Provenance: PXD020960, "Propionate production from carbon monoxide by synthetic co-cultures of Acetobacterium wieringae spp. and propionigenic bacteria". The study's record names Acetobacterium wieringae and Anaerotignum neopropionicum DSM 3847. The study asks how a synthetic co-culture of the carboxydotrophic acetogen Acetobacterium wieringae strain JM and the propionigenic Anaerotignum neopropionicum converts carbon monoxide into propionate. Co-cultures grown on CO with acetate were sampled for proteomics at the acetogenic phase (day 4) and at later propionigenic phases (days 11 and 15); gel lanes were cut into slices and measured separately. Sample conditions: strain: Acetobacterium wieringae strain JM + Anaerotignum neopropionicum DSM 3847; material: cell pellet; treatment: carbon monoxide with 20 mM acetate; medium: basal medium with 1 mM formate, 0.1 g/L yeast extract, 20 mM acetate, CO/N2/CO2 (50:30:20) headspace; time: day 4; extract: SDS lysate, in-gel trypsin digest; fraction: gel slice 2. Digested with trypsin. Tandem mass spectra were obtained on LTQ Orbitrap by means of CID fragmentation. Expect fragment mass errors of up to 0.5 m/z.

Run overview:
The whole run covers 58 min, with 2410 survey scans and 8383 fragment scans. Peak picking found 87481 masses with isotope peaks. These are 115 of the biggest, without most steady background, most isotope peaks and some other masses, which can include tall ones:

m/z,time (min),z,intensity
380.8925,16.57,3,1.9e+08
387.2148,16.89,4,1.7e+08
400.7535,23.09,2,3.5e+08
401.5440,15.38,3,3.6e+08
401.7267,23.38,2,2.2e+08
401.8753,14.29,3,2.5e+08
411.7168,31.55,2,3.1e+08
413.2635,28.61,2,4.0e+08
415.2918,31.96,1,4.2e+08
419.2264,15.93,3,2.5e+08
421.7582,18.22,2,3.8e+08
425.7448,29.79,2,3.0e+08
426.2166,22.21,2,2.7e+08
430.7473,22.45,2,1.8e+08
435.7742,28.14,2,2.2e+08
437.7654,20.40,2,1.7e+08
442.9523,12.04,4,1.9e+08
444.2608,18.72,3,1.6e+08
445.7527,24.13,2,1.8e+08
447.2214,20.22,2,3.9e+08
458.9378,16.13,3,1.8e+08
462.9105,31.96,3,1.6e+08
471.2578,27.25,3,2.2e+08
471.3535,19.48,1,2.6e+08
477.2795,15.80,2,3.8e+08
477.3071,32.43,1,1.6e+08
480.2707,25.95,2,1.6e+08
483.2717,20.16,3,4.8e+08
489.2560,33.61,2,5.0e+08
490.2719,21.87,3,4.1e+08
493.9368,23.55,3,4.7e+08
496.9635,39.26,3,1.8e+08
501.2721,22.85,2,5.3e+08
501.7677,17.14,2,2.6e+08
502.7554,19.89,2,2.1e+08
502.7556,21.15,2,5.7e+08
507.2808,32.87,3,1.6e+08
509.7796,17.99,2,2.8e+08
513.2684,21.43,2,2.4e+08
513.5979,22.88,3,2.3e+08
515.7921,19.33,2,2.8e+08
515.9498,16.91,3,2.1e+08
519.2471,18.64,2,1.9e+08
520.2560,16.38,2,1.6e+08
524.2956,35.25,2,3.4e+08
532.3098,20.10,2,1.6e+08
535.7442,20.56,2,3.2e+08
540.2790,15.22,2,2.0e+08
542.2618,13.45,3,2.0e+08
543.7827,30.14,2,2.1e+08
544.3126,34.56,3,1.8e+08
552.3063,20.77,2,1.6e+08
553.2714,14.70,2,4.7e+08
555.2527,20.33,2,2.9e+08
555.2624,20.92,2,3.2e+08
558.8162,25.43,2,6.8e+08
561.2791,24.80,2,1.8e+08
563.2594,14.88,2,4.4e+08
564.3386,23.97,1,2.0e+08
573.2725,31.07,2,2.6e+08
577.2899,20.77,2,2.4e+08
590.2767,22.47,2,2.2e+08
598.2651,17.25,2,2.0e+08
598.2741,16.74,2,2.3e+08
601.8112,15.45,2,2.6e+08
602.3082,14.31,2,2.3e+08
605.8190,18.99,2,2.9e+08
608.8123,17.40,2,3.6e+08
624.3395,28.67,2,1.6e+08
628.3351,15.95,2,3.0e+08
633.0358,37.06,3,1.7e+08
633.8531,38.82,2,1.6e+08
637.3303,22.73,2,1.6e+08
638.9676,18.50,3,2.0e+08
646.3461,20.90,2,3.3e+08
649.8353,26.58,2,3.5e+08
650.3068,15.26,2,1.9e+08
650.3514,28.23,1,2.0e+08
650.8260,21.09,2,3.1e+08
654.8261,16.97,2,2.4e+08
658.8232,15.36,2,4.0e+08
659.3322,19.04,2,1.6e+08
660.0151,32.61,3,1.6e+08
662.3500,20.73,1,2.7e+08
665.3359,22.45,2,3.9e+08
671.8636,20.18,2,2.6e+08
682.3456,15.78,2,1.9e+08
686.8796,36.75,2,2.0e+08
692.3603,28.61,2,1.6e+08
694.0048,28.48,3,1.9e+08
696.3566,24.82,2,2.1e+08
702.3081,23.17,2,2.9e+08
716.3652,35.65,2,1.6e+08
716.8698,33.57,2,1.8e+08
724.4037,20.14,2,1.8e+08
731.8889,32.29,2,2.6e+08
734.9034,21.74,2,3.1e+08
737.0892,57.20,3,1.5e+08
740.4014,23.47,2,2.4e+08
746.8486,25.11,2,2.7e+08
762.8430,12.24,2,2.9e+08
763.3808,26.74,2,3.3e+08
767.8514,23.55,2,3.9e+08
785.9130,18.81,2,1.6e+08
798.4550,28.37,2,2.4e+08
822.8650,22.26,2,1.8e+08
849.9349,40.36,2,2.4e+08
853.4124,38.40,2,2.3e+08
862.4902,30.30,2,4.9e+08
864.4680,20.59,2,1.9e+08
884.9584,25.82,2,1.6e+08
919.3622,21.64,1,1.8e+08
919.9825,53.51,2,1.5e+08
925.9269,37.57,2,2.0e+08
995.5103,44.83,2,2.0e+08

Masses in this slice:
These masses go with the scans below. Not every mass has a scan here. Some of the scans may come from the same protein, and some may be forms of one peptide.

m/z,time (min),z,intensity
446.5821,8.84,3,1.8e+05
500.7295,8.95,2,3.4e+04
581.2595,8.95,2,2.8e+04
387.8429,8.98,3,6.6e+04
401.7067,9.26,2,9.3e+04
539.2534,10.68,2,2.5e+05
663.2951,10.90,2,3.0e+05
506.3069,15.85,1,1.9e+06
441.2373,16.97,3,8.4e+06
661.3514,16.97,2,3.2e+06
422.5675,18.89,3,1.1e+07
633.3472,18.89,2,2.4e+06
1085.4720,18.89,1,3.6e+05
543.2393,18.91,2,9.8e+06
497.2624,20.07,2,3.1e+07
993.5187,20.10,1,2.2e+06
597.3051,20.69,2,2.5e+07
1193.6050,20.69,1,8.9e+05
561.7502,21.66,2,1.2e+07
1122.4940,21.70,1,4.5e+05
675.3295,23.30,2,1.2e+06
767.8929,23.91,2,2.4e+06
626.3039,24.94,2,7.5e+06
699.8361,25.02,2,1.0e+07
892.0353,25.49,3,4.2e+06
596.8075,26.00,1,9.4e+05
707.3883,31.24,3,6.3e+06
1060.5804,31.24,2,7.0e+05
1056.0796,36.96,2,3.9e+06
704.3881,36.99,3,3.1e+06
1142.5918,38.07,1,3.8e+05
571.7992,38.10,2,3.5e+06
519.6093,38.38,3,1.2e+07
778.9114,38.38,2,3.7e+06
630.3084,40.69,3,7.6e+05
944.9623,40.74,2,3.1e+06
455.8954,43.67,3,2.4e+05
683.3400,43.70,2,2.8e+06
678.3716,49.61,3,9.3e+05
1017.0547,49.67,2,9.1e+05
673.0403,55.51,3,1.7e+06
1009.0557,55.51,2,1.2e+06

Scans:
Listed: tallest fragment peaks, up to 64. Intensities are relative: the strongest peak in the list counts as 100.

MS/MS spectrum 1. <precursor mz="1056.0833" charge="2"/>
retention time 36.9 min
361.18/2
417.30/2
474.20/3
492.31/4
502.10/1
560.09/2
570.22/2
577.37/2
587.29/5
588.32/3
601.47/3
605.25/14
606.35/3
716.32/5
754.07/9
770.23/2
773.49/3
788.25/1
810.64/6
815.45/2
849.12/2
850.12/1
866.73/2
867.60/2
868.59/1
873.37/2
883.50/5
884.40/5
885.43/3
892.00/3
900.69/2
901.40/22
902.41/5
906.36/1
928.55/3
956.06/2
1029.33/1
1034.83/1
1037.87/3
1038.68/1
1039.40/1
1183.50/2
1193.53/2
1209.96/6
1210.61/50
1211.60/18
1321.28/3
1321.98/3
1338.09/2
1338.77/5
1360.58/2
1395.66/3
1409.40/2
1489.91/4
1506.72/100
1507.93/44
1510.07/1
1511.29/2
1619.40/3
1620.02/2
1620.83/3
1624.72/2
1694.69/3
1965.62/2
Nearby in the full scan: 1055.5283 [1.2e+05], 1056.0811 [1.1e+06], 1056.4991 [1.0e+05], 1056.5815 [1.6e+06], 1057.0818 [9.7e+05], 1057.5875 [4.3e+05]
Fragment annotation:
601.47,y6
716.32,y7
815.45,y8
928.55,y9
1210.61,y12
1338.77,y13
1506.72,y15
754.07,y15++
810.64,y16++
892.00,y17++
956.06,y18++
492.31,b4
605.25,b5
773.49,b7
901.40,b8
1183.50,b11
1395.66,b13
1694.69,b16
1489.91,y15-NH3
474.20,b4-H2O
587.29,b5-H2O
883.50,b8-H2O
884.40,b8-NH3
873.37,a8
606.35,b5 isotope
885.43,b8-NH3 isotope
902.41,b8 isotope
1211.60,y12 isotope
Leading candidate: LSQYLPAQPGQIVDLAGNVK
Reliability: very high

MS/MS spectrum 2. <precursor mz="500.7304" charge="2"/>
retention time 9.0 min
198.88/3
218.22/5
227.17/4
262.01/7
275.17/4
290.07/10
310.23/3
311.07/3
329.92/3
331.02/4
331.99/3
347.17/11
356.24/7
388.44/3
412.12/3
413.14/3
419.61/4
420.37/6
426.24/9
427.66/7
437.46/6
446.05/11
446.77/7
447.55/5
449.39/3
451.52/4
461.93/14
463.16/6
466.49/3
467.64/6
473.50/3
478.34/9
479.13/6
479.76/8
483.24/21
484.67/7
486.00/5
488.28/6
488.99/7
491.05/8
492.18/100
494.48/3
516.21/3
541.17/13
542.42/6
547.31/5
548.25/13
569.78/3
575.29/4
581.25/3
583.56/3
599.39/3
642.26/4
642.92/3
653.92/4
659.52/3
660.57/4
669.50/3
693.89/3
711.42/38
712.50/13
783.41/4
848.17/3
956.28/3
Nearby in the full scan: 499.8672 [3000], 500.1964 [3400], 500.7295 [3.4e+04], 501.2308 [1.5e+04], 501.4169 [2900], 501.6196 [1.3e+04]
Fragment annotation:
218.22,y2
426.24,y4
541.17,y5
711.42,y7
290.07,b2
347.17,b3
575.29,b5
783.41,b7
492.18,parent-H2O++
712.50,y7 isotope
Leading candidate: C(+57.02)EGLDAHAK
Reliability: very high

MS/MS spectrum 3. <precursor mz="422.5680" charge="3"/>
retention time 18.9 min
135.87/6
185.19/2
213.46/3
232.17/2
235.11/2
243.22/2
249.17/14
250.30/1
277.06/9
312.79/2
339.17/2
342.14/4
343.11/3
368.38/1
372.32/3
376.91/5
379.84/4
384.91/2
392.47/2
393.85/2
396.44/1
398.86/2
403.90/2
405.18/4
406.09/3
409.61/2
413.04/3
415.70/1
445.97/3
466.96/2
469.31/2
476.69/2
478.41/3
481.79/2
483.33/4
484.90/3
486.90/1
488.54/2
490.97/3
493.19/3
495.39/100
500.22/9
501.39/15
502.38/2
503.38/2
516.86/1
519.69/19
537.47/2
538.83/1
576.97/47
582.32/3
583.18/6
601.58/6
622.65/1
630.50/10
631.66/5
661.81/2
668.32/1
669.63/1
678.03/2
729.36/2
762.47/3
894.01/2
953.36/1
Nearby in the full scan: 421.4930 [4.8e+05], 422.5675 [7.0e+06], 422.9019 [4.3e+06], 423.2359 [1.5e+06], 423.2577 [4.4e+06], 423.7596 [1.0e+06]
Fragment annotation:
372.32,y3
500.22,y4
762.47,y6
445.97,y7++
495.39,y8++
576.97,y9++
277.06,b2
483.33,y4-NH3
249.17,a2
Leading candidate: IYVKFDQPQK
Reliability: very high

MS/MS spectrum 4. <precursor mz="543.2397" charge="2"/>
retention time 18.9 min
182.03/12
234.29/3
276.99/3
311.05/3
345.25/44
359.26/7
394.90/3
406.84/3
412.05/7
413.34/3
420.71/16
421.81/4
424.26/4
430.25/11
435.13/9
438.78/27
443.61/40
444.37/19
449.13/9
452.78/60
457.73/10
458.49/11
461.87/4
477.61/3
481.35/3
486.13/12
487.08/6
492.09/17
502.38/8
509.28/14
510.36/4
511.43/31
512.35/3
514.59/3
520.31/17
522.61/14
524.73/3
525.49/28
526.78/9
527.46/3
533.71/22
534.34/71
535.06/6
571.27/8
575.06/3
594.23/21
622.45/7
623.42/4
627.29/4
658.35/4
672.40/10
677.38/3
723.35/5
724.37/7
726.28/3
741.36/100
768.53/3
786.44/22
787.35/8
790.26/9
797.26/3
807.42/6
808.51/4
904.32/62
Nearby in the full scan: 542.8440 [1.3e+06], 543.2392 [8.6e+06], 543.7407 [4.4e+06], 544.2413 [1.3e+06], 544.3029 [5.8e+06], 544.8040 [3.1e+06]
Fragment annotation:
182.03,y1
345.25,y2
492.09,y3
790.26,y6
424.26,b4
594.23,b6
741.36,b7
904.32,b8
452.78,b8++
723.35,b7-H2O
534.34,parent-H2O++
Leading candidate: GTHQGLM(+15.99)YY
Reliability: very high

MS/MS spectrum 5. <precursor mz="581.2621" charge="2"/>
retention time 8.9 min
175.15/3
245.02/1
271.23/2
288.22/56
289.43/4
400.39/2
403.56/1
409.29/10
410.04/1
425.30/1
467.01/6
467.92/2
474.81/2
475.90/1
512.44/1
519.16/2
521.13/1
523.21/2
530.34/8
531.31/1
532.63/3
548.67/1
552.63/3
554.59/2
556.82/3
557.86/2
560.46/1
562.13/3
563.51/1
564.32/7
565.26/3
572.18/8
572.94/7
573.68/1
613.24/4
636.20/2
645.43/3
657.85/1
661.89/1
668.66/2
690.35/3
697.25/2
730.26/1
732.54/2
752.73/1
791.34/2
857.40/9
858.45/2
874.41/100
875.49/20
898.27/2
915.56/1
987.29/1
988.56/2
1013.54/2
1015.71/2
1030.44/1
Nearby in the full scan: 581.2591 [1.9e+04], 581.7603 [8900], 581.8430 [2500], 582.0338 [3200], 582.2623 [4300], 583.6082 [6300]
Fragment annotation:
175.15,y1
288.22,y2
409.29,y6++
467.01,y7++
874.41,b7
613.24,b5-NH3
857.40,b7-NH3
572.18,parent-H2O++
858.45,b7-NH3 isotope
875.49,b7 isotope
Leading candidate: NDDEREDIR
Reliability: very high

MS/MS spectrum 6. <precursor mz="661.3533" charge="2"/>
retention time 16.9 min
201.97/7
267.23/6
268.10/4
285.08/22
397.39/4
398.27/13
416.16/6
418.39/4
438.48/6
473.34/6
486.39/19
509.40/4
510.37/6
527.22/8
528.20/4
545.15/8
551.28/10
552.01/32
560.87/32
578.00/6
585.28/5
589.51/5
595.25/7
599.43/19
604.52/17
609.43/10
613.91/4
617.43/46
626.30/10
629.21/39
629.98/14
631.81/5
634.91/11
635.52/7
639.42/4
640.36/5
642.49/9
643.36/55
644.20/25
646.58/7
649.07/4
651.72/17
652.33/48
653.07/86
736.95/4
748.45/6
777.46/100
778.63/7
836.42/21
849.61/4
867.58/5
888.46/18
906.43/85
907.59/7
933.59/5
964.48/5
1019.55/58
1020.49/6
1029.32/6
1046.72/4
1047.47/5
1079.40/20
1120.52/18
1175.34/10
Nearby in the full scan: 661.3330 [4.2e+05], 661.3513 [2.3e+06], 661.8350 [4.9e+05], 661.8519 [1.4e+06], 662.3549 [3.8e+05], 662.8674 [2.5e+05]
Fragment annotation:
551.28,y4
777.46,y6
906.43,y7
1019.55,y8
510.37,y8++
1120.52,y9
560.87,y9++
604.52,y10++
201.97,b2
416.16,b4
545.15,b5
1047.47,b9
888.46,y7-H2O
285.08,b3-H2O
398.27,b4-H2O
527.22,b5-H2O
652.33,parent-H2O++
778.63,y6 isotope
907.59,y7 isotope
1020.49,y8 isotope
Leading candidate: NSTIEPELYKK
Reliability: very high

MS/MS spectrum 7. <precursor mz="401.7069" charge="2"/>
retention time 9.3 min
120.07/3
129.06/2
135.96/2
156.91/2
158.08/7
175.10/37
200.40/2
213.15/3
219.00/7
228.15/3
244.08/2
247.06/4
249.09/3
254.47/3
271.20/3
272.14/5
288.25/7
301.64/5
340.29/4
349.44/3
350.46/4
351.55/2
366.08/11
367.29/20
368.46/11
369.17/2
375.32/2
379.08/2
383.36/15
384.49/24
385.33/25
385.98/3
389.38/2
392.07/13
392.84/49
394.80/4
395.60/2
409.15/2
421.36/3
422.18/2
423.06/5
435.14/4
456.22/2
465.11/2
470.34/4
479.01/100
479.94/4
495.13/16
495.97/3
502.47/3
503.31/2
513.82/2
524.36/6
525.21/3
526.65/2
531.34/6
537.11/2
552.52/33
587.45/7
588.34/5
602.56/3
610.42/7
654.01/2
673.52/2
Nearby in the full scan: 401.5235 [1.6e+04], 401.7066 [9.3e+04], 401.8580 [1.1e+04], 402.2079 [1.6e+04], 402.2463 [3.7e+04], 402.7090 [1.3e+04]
Fragment annotation:
175.10,y1
288.25,y2
531.34,y4
272.14,b3
158.08,y1-NH3
271.20,y2-NH3
385.33,y3-NH3
383.36,b4-H2O
244.08,a3
392.84,parent-H2O++
Leading candidate: EAAENIR
Reliability: low

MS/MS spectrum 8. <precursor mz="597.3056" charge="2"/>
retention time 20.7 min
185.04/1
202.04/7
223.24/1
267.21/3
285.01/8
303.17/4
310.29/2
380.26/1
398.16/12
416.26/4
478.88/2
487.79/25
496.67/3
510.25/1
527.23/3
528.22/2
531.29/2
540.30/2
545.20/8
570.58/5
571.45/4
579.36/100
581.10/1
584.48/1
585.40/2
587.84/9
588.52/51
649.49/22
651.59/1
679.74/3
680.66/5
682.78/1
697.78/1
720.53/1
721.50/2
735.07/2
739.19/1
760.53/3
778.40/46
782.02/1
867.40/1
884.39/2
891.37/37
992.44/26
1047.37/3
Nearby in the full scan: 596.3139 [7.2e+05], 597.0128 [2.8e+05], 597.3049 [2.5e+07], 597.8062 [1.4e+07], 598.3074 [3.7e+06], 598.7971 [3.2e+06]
Relative to scan 6, this peptide measures about 128.10 Da lighter. The peaks in common include scan 6's b2, b4, b5 and b9. Moved by the same mass, divided by the ion's charge: that scan's y6 to 649.49 (y5 here), y7 to 778.40 (y6 here), y8 to 891.37 (y7 here), y9 to 992.44 (y8 here), y9++ to 496.67 (y8++ here).
Fragment annotation:
310.29,y2
649.49,y5
778.40,y6
891.37,y7
992.44,y8
496.67,y8++
540.30,y9++
202.04,b2
303.17,b3
416.26,b4
545.20,b5
884.39,b8
1047.37,b9
760.53,y6-H2O
487.79,y8-H2O++
531.29,y9-H2O++
285.01,b3-H2O
398.16,b4-H2O
527.23,b5-H2O
588.52,parent-H2O++
Leading candidate: NSTIEPELYK
Reliability: very high

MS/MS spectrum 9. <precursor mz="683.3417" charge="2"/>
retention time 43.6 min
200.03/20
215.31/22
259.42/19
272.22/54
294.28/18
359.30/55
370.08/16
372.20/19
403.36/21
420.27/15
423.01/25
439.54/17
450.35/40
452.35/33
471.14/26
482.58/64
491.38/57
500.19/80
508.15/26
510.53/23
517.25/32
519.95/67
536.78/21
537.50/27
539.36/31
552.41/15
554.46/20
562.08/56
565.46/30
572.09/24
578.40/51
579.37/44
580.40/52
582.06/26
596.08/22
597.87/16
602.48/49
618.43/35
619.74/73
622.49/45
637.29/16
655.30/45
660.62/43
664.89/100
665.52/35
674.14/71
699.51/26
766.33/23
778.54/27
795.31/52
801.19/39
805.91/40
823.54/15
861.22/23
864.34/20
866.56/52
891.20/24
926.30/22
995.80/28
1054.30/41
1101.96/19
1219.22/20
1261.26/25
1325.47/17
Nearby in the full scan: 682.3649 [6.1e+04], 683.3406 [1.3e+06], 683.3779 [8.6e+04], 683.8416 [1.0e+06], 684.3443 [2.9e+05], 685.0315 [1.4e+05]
Fragment annotation:
450.35,y4
565.46,y5
795.31,y7
866.56,y8
655.30,y12++
272.22,b3
500.19,b5
674.14,parent-H2O++
Leading candidate: GVDVEAMVDGFVK
Reliability: very high

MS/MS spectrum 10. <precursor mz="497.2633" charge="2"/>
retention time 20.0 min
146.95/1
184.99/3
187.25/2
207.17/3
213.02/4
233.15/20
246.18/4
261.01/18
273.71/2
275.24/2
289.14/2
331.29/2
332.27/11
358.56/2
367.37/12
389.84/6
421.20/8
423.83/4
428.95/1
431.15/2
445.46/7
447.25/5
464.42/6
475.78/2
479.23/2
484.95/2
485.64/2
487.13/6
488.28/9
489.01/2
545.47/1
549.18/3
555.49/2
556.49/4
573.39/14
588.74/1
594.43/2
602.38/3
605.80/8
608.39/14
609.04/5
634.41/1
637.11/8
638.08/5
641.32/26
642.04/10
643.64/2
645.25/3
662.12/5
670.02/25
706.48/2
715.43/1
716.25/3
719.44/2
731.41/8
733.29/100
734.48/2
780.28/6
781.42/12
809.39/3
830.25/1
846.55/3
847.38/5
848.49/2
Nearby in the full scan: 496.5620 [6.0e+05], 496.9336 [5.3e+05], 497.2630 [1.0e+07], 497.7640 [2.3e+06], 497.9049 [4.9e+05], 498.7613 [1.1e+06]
Fragment annotation:
332.27,y3
573.39,y5
733.29,y6
367.37,y6++
846.55,y7
423.83,y7++
261.01,b2
421.20,b3
549.18,b4
719.44,b6
847.38,b7
716.25,y6-NH3
645.25,b5-NH3
233.15,a2
488.28,parent-H2O++
734.48,y6 isotope
848.49,b7 isotope
Leading candidate: FLC(+57.02)QLGQK
Reliability: very high

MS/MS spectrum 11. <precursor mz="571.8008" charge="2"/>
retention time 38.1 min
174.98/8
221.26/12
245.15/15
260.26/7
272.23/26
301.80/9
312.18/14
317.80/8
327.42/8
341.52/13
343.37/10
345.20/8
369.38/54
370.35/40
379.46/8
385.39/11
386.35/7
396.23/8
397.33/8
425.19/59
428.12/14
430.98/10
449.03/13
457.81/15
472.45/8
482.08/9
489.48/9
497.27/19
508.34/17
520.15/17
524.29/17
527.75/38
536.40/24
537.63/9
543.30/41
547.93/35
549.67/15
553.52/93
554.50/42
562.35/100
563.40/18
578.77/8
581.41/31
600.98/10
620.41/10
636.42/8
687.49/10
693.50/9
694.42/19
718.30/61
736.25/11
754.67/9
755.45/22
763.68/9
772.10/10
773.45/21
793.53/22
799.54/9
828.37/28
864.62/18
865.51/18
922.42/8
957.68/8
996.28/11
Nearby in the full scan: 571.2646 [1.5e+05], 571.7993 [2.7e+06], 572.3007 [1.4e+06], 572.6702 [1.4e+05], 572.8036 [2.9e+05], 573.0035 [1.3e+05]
Fragment annotation:
425.19,y3
524.29,y4
581.41,y5
694.42,y6
793.53,y7
922.42,y8
543.30,y9++
221.26,b2
562.35,b5
718.30,b7
260.26,y2-H2O
563.40,b5 isotope
Leading candidate: GYEVIGVFMK
Reliability: very high

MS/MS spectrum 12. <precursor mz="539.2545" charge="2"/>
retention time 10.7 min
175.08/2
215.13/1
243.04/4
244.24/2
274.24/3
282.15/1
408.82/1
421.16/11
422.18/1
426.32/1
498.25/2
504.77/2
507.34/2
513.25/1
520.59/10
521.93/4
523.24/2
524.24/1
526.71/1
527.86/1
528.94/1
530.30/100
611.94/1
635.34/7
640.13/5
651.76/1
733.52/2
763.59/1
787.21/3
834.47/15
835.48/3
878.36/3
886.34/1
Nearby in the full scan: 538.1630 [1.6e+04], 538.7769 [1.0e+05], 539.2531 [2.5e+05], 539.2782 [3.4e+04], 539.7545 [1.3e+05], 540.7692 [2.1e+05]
Fragment annotation:
274.24,y2
421.16,y3
520.59,y4
635.34,y5
878.36,y7
640.13,b6-NH3
787.21,b7-NH3
530.30,parent-H2O++
422.18,y3 isotope
Leading candidate: QADQDVM(+15.99)VR
Reliability: very high

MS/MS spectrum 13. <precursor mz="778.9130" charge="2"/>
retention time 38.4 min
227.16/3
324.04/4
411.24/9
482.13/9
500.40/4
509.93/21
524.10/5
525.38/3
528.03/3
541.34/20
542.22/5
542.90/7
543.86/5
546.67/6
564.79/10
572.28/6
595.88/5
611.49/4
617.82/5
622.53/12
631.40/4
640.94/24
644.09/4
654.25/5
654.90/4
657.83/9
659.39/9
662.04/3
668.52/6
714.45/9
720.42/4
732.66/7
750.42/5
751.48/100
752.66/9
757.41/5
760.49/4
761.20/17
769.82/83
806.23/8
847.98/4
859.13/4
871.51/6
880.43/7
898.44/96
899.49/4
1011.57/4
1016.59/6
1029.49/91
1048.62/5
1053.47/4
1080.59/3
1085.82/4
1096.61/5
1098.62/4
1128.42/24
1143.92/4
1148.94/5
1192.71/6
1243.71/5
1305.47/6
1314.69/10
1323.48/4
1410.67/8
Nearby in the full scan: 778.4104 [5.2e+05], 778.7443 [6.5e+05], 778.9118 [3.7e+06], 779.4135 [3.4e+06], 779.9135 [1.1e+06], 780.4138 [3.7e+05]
Fragment annotation:
541.34,y5
654.25,y6
751.48,y7
898.44,y8
1029.49,y9
1128.42,y10
564.79,y10++
1243.71,y11
622.53,y11++
1314.69,y12
657.83,y12++
714.45,y13++
528.03,b5
659.39,b6
806.23,b7
1016.59,b9
1323.48,b12
880.43,y8-H2O
1011.57,y9-H2O
411.24,b4-H2O
631.40,a6
769.82,parent-H2O++
542.22,y5 isotope
752.66,y7 isotope
899.49,y8 isotope
Leading candidate: ELADVMFPIGHLSK
Reliability: very high

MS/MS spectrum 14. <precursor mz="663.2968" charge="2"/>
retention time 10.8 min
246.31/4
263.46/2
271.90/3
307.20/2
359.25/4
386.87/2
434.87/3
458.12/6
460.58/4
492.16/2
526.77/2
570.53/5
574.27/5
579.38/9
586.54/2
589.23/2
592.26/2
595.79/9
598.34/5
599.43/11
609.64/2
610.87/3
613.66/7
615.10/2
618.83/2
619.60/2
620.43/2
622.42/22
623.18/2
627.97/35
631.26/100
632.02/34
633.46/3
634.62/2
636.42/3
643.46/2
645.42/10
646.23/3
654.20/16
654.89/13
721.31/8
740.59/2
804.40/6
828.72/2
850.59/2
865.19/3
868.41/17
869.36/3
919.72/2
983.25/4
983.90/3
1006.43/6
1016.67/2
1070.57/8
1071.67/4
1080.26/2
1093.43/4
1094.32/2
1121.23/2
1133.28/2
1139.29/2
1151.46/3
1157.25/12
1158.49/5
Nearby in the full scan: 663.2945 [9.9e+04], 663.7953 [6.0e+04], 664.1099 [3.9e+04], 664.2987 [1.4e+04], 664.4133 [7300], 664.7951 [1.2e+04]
Fragment annotation:
246.31,y2
359.25,y3
574.27,y5
721.31,y6
868.41,y7
434.87,y7++
983.25,y8
1070.57,y9
1157.25,y10
579.38,y10++
627.97,y11++
458.12,b5
1151.46,b11
1139.29,y10-H2O
654.20,parent-H2O++
869.36,y7 isotope
1071.67,y9 isotope
Leading candidate: APSSDM(+15.99)M(+15.99)NTLAR
Reliability: very high

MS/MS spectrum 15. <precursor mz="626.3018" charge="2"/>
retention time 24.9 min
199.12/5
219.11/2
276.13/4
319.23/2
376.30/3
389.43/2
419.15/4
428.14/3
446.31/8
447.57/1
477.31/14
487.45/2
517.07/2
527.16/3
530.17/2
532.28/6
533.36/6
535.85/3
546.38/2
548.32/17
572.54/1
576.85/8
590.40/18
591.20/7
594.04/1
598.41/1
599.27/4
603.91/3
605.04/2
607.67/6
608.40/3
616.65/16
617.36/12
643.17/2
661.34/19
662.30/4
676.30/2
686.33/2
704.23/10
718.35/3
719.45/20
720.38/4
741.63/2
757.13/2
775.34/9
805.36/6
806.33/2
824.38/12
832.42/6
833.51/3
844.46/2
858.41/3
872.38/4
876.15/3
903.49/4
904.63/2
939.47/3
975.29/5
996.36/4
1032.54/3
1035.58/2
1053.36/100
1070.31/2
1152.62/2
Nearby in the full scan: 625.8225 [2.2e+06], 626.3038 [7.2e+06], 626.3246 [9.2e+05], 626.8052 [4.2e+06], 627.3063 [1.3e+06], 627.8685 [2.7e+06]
Fragment annotation:
376.30,y3
477.31,y4
548.32,y5
661.34,y6
824.38,y7
939.47,y8
996.36,y9
1053.36,y10
1152.62,y11
576.85,y11++
199.12,b2
428.14,b5
704.23,b7
775.34,b8
858.41,b9-H2O
676.30,a7
617.36,parent-H2O++
662.30,y6 isotope
Leading candidate: VVGGDYLATGHY
Reliability: very high

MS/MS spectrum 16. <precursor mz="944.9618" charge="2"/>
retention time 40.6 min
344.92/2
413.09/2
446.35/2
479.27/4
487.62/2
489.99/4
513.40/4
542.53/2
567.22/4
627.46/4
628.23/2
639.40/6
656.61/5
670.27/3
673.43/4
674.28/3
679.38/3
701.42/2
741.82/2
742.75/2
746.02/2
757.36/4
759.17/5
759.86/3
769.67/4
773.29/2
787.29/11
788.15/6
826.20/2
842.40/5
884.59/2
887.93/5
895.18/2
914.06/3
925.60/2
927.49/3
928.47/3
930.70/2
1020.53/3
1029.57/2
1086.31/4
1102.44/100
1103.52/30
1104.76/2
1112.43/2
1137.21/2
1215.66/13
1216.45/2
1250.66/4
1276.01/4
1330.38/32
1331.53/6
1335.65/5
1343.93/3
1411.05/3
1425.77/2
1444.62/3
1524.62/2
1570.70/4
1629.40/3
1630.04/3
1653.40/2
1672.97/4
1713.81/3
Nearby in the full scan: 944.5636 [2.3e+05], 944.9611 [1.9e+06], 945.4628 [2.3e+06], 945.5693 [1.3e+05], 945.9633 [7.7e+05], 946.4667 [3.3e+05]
Fragment annotation:
479.27,y4
679.38,y6
842.40,y7
1102.44,y9
1215.66,y10
1330.38,y11
787.29,b7
1524.62,b13
1425.77,y12-H2O
788.15,b7 isotope
1103.52,y9 isotope
1331.53,y11 isotope
Leading candidate: VC(+57.02)DAIDIPYYTVNFAK
Reliability: very high

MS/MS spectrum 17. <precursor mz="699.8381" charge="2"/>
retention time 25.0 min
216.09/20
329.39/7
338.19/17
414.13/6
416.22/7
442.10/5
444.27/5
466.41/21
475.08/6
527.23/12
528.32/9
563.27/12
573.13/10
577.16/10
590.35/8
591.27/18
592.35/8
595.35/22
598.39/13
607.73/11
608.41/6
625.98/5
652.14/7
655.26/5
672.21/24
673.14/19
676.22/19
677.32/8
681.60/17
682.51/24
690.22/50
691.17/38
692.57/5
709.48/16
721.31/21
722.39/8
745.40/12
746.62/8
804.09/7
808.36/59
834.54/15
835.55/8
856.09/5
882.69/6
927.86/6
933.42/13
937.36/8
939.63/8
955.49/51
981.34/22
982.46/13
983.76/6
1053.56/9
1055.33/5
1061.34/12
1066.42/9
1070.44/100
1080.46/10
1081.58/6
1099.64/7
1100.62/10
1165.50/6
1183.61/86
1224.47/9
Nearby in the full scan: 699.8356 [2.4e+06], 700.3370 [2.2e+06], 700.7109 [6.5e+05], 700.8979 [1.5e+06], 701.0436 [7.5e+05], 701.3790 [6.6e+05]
Fragment annotation:
338.19,y2
595.35,y4
808.36,y6
955.49,y7
1070.44,y8
1183.61,y9
216.09,b2
444.27,b4
591.27,b5
933.42,b8
1224.47,b10
937.36,y7-H2O
1165.50,y9-H2O
416.22,a4
563.27,a5
592.35,b5 isotope
Leading candidate: SQIDFVNEQYR
Reliability: very high

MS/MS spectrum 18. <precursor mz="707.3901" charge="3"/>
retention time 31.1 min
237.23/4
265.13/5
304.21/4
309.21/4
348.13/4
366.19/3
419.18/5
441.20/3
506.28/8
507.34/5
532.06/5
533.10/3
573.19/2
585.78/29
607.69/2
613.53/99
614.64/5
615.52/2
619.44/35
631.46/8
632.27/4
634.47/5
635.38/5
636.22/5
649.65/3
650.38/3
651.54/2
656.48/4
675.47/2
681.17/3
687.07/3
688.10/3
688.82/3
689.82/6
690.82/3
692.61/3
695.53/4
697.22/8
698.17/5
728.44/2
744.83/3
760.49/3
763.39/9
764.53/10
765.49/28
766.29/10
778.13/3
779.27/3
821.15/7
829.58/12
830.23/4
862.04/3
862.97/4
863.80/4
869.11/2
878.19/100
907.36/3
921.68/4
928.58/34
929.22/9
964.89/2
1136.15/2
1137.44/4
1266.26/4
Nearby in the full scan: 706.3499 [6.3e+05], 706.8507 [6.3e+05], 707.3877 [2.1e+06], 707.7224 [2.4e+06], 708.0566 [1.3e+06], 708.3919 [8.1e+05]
Fragment annotation:
304.21,y2
728.44,y6
765.49,y14++
829.58,y15++
878.19,y16++
585.78,y16+++
928.58,y17++
265.13,b2
366.19,b3
613.53,y17-H2O+++
348.13,b3-H2O
619.44,b12-H2O++ or y17+++
Leading candidate: TYTPQPGVILGQHITPIER
Reliability: high

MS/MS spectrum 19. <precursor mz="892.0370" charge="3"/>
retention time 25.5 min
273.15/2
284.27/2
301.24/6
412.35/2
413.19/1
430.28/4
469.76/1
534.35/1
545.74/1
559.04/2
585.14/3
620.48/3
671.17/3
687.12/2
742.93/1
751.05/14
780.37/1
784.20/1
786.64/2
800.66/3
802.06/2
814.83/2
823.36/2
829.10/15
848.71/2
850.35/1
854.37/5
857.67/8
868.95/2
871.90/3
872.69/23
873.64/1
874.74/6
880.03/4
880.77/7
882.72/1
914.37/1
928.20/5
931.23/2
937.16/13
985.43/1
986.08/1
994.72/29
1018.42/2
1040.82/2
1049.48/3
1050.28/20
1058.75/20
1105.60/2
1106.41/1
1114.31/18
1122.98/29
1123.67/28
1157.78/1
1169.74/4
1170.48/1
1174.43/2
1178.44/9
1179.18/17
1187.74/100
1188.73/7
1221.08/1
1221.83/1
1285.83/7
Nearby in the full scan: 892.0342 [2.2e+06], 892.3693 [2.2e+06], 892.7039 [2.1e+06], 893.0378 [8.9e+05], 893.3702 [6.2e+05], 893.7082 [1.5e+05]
Fragment annotation:
823.36,y6
585.14,y9++
620.48,y10++
671.17,y11++
751.05,y12++
800.66,y13++
829.10,y14++
872.69,y15++
937.16,y16++
994.72,y17++
1058.75,y18++
1187.74,y20++
854.37,y21+++
301.24,b2
928.20,y16-H2O++
1178.44,y20-H2O++
284.27,b2-NH3
1114.31,y19-H2O++ or b19-H2O++
1122.98,b19++ or y19++
Leading candidate: NWEEQDESGVC(+57.02)TATEDYDDVRR
Reliability: very high

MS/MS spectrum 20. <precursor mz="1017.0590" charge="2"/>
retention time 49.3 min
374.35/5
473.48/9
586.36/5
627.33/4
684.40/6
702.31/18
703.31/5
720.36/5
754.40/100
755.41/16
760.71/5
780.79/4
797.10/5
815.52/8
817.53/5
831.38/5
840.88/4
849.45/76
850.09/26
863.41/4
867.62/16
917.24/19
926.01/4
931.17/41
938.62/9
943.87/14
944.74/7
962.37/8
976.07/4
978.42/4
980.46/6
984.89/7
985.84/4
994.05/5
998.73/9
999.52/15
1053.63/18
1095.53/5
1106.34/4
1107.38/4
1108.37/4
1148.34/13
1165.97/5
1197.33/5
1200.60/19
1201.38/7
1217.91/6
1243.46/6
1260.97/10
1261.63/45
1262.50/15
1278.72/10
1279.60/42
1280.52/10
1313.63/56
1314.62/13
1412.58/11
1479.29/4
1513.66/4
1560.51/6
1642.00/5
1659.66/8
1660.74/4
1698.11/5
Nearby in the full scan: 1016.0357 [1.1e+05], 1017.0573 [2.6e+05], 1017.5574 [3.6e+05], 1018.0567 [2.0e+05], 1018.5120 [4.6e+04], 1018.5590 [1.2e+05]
Fragment annotation:
374.35,y4
473.48,y5
586.36,y6
754.40,y8
867.62,y9
938.62,y10
1053.63,y11
1200.60,y12
1313.63,y13
1412.58,y14
1513.66,y15
1698.11,y17
931.17,y18++
720.36,b7
980.46,b9
1095.53,b10
1279.60,b12
1659.66,b16
702.31,b7-H2O
815.52,b8-H2O
962.37,b9-H2O
1148.34,b11-H2O
1261.63,b12-H2O
1642.00,b16-H2O
849.45,y17++ or y9-H2O
703.31,b7-H2O isotope
755.41,y8 isotope
1262.50,b12-H2O isotope
1280.52,b12 isotope
1314.62,y13 isotope
1660.74,b16 isotope
Leading candidate: ATYPSTVLM(+15.99)DAIPALVAGVK
Reliability: very high

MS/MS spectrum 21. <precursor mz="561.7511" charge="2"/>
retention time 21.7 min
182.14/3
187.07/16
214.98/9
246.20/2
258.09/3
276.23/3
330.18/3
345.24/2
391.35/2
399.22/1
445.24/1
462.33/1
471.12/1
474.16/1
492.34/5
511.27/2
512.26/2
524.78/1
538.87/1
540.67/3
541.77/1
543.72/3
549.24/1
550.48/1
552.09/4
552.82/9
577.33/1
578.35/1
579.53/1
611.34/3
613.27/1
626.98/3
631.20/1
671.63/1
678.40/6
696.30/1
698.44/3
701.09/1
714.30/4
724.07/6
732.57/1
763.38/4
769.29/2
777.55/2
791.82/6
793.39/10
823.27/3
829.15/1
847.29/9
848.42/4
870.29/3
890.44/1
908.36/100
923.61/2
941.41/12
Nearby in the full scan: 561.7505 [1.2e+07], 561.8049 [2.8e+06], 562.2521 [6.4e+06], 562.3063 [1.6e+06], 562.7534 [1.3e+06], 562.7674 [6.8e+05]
Fragment annotation:
276.23,y2
492.34,y4
678.40,y5
793.39,y6
908.36,y7
214.98,b2
330.18,b3
847.29,b7
258.09,y2-H2O
714.30,b6-H2O
187.07,a2
552.82,parent-H2O++
848.42,b7 isotope
Leading candidate: TLDDWTDEK
Reliability: very high

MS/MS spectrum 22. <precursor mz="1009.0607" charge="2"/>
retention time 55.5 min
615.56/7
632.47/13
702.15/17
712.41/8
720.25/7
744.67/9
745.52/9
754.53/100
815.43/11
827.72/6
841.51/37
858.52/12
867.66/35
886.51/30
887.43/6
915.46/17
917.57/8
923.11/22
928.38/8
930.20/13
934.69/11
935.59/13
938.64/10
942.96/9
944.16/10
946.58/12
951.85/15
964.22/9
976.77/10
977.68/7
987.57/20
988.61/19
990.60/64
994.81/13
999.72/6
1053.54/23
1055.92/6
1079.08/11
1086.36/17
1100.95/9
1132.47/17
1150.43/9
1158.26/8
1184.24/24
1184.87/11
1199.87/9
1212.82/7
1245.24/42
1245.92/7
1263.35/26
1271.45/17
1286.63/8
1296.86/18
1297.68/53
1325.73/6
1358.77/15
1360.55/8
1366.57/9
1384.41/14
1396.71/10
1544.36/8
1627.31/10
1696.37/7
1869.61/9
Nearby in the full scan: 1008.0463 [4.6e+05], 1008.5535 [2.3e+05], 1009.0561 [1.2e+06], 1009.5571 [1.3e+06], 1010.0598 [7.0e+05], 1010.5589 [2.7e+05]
Compared with scan 20, the neutral mass is about 16.00 Da lighter. The peaks in common include that scan's b7, y8, y9, y10 and y11. Moved by the same mass, divided by the ion's charge: scan 20's b9 to 964.22, y13 to 1297.68, y14 to 1396.71, y18++ to 923.11.
Fragment annotation:
754.53,y8
867.66,y9
938.64,y10
1053.54,y11
1297.68,y13
1396.71,y14
841.51,y17++
923.11,y18++
720.25,b7
964.22,b9
1150.43,b11
1360.55,b13
702.15,b7-H2O
815.43,b8-H2O
946.58,b9-H2O
1132.47,b11-H2O
Leading candidate: ATYPSTVLMDAIPALVAGVK
Reliability: very high

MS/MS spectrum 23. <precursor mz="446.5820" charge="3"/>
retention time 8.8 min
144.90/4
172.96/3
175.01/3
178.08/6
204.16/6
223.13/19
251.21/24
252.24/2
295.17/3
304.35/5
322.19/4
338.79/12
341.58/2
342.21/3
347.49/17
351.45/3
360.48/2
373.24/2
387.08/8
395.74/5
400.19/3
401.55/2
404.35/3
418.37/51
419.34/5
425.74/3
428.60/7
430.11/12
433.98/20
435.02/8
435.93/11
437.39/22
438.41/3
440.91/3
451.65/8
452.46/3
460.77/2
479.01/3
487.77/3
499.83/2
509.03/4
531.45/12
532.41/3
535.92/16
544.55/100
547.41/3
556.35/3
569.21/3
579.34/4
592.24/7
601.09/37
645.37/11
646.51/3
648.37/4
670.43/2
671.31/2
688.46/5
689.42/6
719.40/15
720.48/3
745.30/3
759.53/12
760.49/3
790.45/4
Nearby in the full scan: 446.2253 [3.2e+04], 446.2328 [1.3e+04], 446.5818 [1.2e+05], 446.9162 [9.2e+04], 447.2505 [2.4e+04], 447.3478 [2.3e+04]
Fragment annotation:
418.37,y4
531.45,y5
645.37,y6
759.53,y7
509.03,y9++
544.55,y10++
601.09,y11++
251.21,b2
322.19,b3
579.34,b5
223.13,a2
347.49,b6++ or y3
419.34,y4 isotope
532.41,y5 isotope
646.51,y6 isotope
760.49,y7 isotope
Leading candidate: HIAEKNNLATAR
Reliability: very high

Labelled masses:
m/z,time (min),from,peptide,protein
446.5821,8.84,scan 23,HIAEKNNLATAR,tRNA-specific 2-thiouridylase MnmA (A0A1F2PFK7)
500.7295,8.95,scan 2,C(+57.02)EGLDAHAK,hisD
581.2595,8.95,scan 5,NDDEREDIR,hisD
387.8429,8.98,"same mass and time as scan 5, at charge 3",NDDEREDIR,hisD
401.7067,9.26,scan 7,EAAENIR (uncertain),"hisD, if the peptide is right"
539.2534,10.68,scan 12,QADQDVM(+15.99)VR,tRNA-specific 2-thiouridylase MnmA (A0A1F2PFK7)
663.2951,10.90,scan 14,APSSDM(+15.99)M(+15.99)NTLAR,Citrate synthase (A0A5D0WTP2)
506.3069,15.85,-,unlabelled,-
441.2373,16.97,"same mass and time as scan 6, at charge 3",NSTIEPELYKK,Citrate synthase (A0A5D0WTP2)
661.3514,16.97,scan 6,NSTIEPELYKK,Citrate synthase (A0A5D0WTP2)
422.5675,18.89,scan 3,IYVKFDQPQK,tRNA-specific 2-thiouridylase MnmA (A0A1F2PFK7)
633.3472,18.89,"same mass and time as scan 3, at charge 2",IYVKFDQPQK,tRNA-specific 2-thiouridylase MnmA (A0A1F2PFK7)
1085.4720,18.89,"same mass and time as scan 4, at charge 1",GTHQGLM(+15.99)YY,tRNA-specific 2-thiouridylase MnmA (A0A1F2PFK7)
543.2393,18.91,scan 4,GTHQGLM(+15.99)YY,tRNA-specific 2-thiouridylase MnmA (A0A1F2PFK7)
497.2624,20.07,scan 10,FLC(+57.02)QLGQK,tRNA-specific 2-thiouridylase MnmA (A0A1F2PFK7)
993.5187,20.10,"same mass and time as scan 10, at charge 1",FLC(+57.02)QLGQK,tRNA-specific 2-thiouridylase MnmA (A0A1F2PFK7)
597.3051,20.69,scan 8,NSTIEPELYK,Citrate synthase (A0A5D0WTP2)
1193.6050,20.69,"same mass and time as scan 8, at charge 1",NSTIEPELYK,Citrate synthase (A0A5D0WTP2)
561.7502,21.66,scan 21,TLDDWTDEK,Citrate synthase (A0A5D0WTP2)
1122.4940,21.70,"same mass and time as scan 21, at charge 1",TLDDWTDEK,Citrate synthase (A0A5D0WTP2)
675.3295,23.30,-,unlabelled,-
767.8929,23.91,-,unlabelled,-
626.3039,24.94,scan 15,VVGGDYLATGHY,tRNA-specific 2-thiouridylase MnmA (A0A1F2PFK7)
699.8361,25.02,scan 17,SQIDFVNEQYR,tRNA-specific 2-thiouridylase MnmA (A0A1F2PFK7)
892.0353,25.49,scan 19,NWEEQDESGVC(+57.02)TATEDYDDVRR,tRNA-specific 2-thiouridylase MnmA (A0A1F2PFK7)
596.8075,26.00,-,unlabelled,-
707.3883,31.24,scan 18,TYTPQPGVILGQHITPIER,hisD
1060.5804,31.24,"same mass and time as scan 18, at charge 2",TYTPQPGVILGQHITPIER,hisD
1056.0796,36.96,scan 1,LSQYLPAQPGQIVDLAGNVK,tRNA-specific 2-thiouridylase MnmA (A0A1F2PFK7)
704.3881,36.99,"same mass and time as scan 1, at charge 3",LSQYLPAQPGQIVDLAGNVK,tRNA-specific 2-thiouridylase MnmA (A0A1F2PFK7)
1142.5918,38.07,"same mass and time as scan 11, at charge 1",GYEVIGVFMK,tRNA-specific 2-thiouridylase MnmA (A0A1F2PFK7)
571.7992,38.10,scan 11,GYEVIGVFMK,tRNA-specific 2-thiouridylase MnmA (A0A1F2PFK7)
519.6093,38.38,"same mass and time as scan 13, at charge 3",ELADVMFPIGHLSK,tRNA-specific 2-thiouridylase MnmA (A0A1F2PFK7)
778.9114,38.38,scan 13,ELADVMFPIGHLSK,tRNA-specific 2-thiouridylase MnmA (A0A1F2PFK7)
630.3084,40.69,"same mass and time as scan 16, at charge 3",VC(+57.02)DAIDIPYYTVNFAK,tRNA-specific 2-thiouridylase MnmA (A0A1F2PFK7)
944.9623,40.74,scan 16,VC(+57.02)DAIDIPYYTVNFAK,tRNA-specific 2-thiouridylase MnmA (A0A1F2PFK7)
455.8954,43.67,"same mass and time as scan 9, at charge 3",GVDVEAMVDGFVK,Citrate synthase (A0A5D0WTP2)
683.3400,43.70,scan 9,GVDVEAMVDGFVK,Citrate synthase (A0A5D0WTP2)
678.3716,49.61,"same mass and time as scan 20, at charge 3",ATYPSTVLM(+15.99)DAIPALVAGVK,hisD
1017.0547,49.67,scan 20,ATYPSTVLM(+15.99)DAIPALVAGVK,hisD
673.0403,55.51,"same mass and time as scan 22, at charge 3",ATYPSTVLMDAIPALVAGVK,hisD
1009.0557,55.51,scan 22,ATYPSTVLMDAIPALVAGVK,hisD

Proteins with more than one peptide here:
- Scans 1, 3, 4, 10, 11, 12, 13, 15, 16, 17, 19 and 23: 12 peptides of tRNA-specific 2-thiouridylase MnmA (mnmA_2, A0A1F2PFK7). These scans cover residues 24-71, 113-135, 149-170, 175-186, 205-233, 307-315 and 321-330 of its 358 residues.
- Scans 2, 5, 18, 20 and 22: 4 peptides of Histidinol dehydrogenase (hisD, A0A1F2PH36). These scans cover residues 19-27, 102-120, 130-149 and 410-418 of its 426 residues. Scan 7 may belong here too.
- Scans 6, 8, 9, 14 and 21: 5 peptides of Citrate synthase (FXB42_05570, A0A5D0WTP2). These scans cover residues 23-33, 79-91, 140-151 and 298-306 of its 455 residues.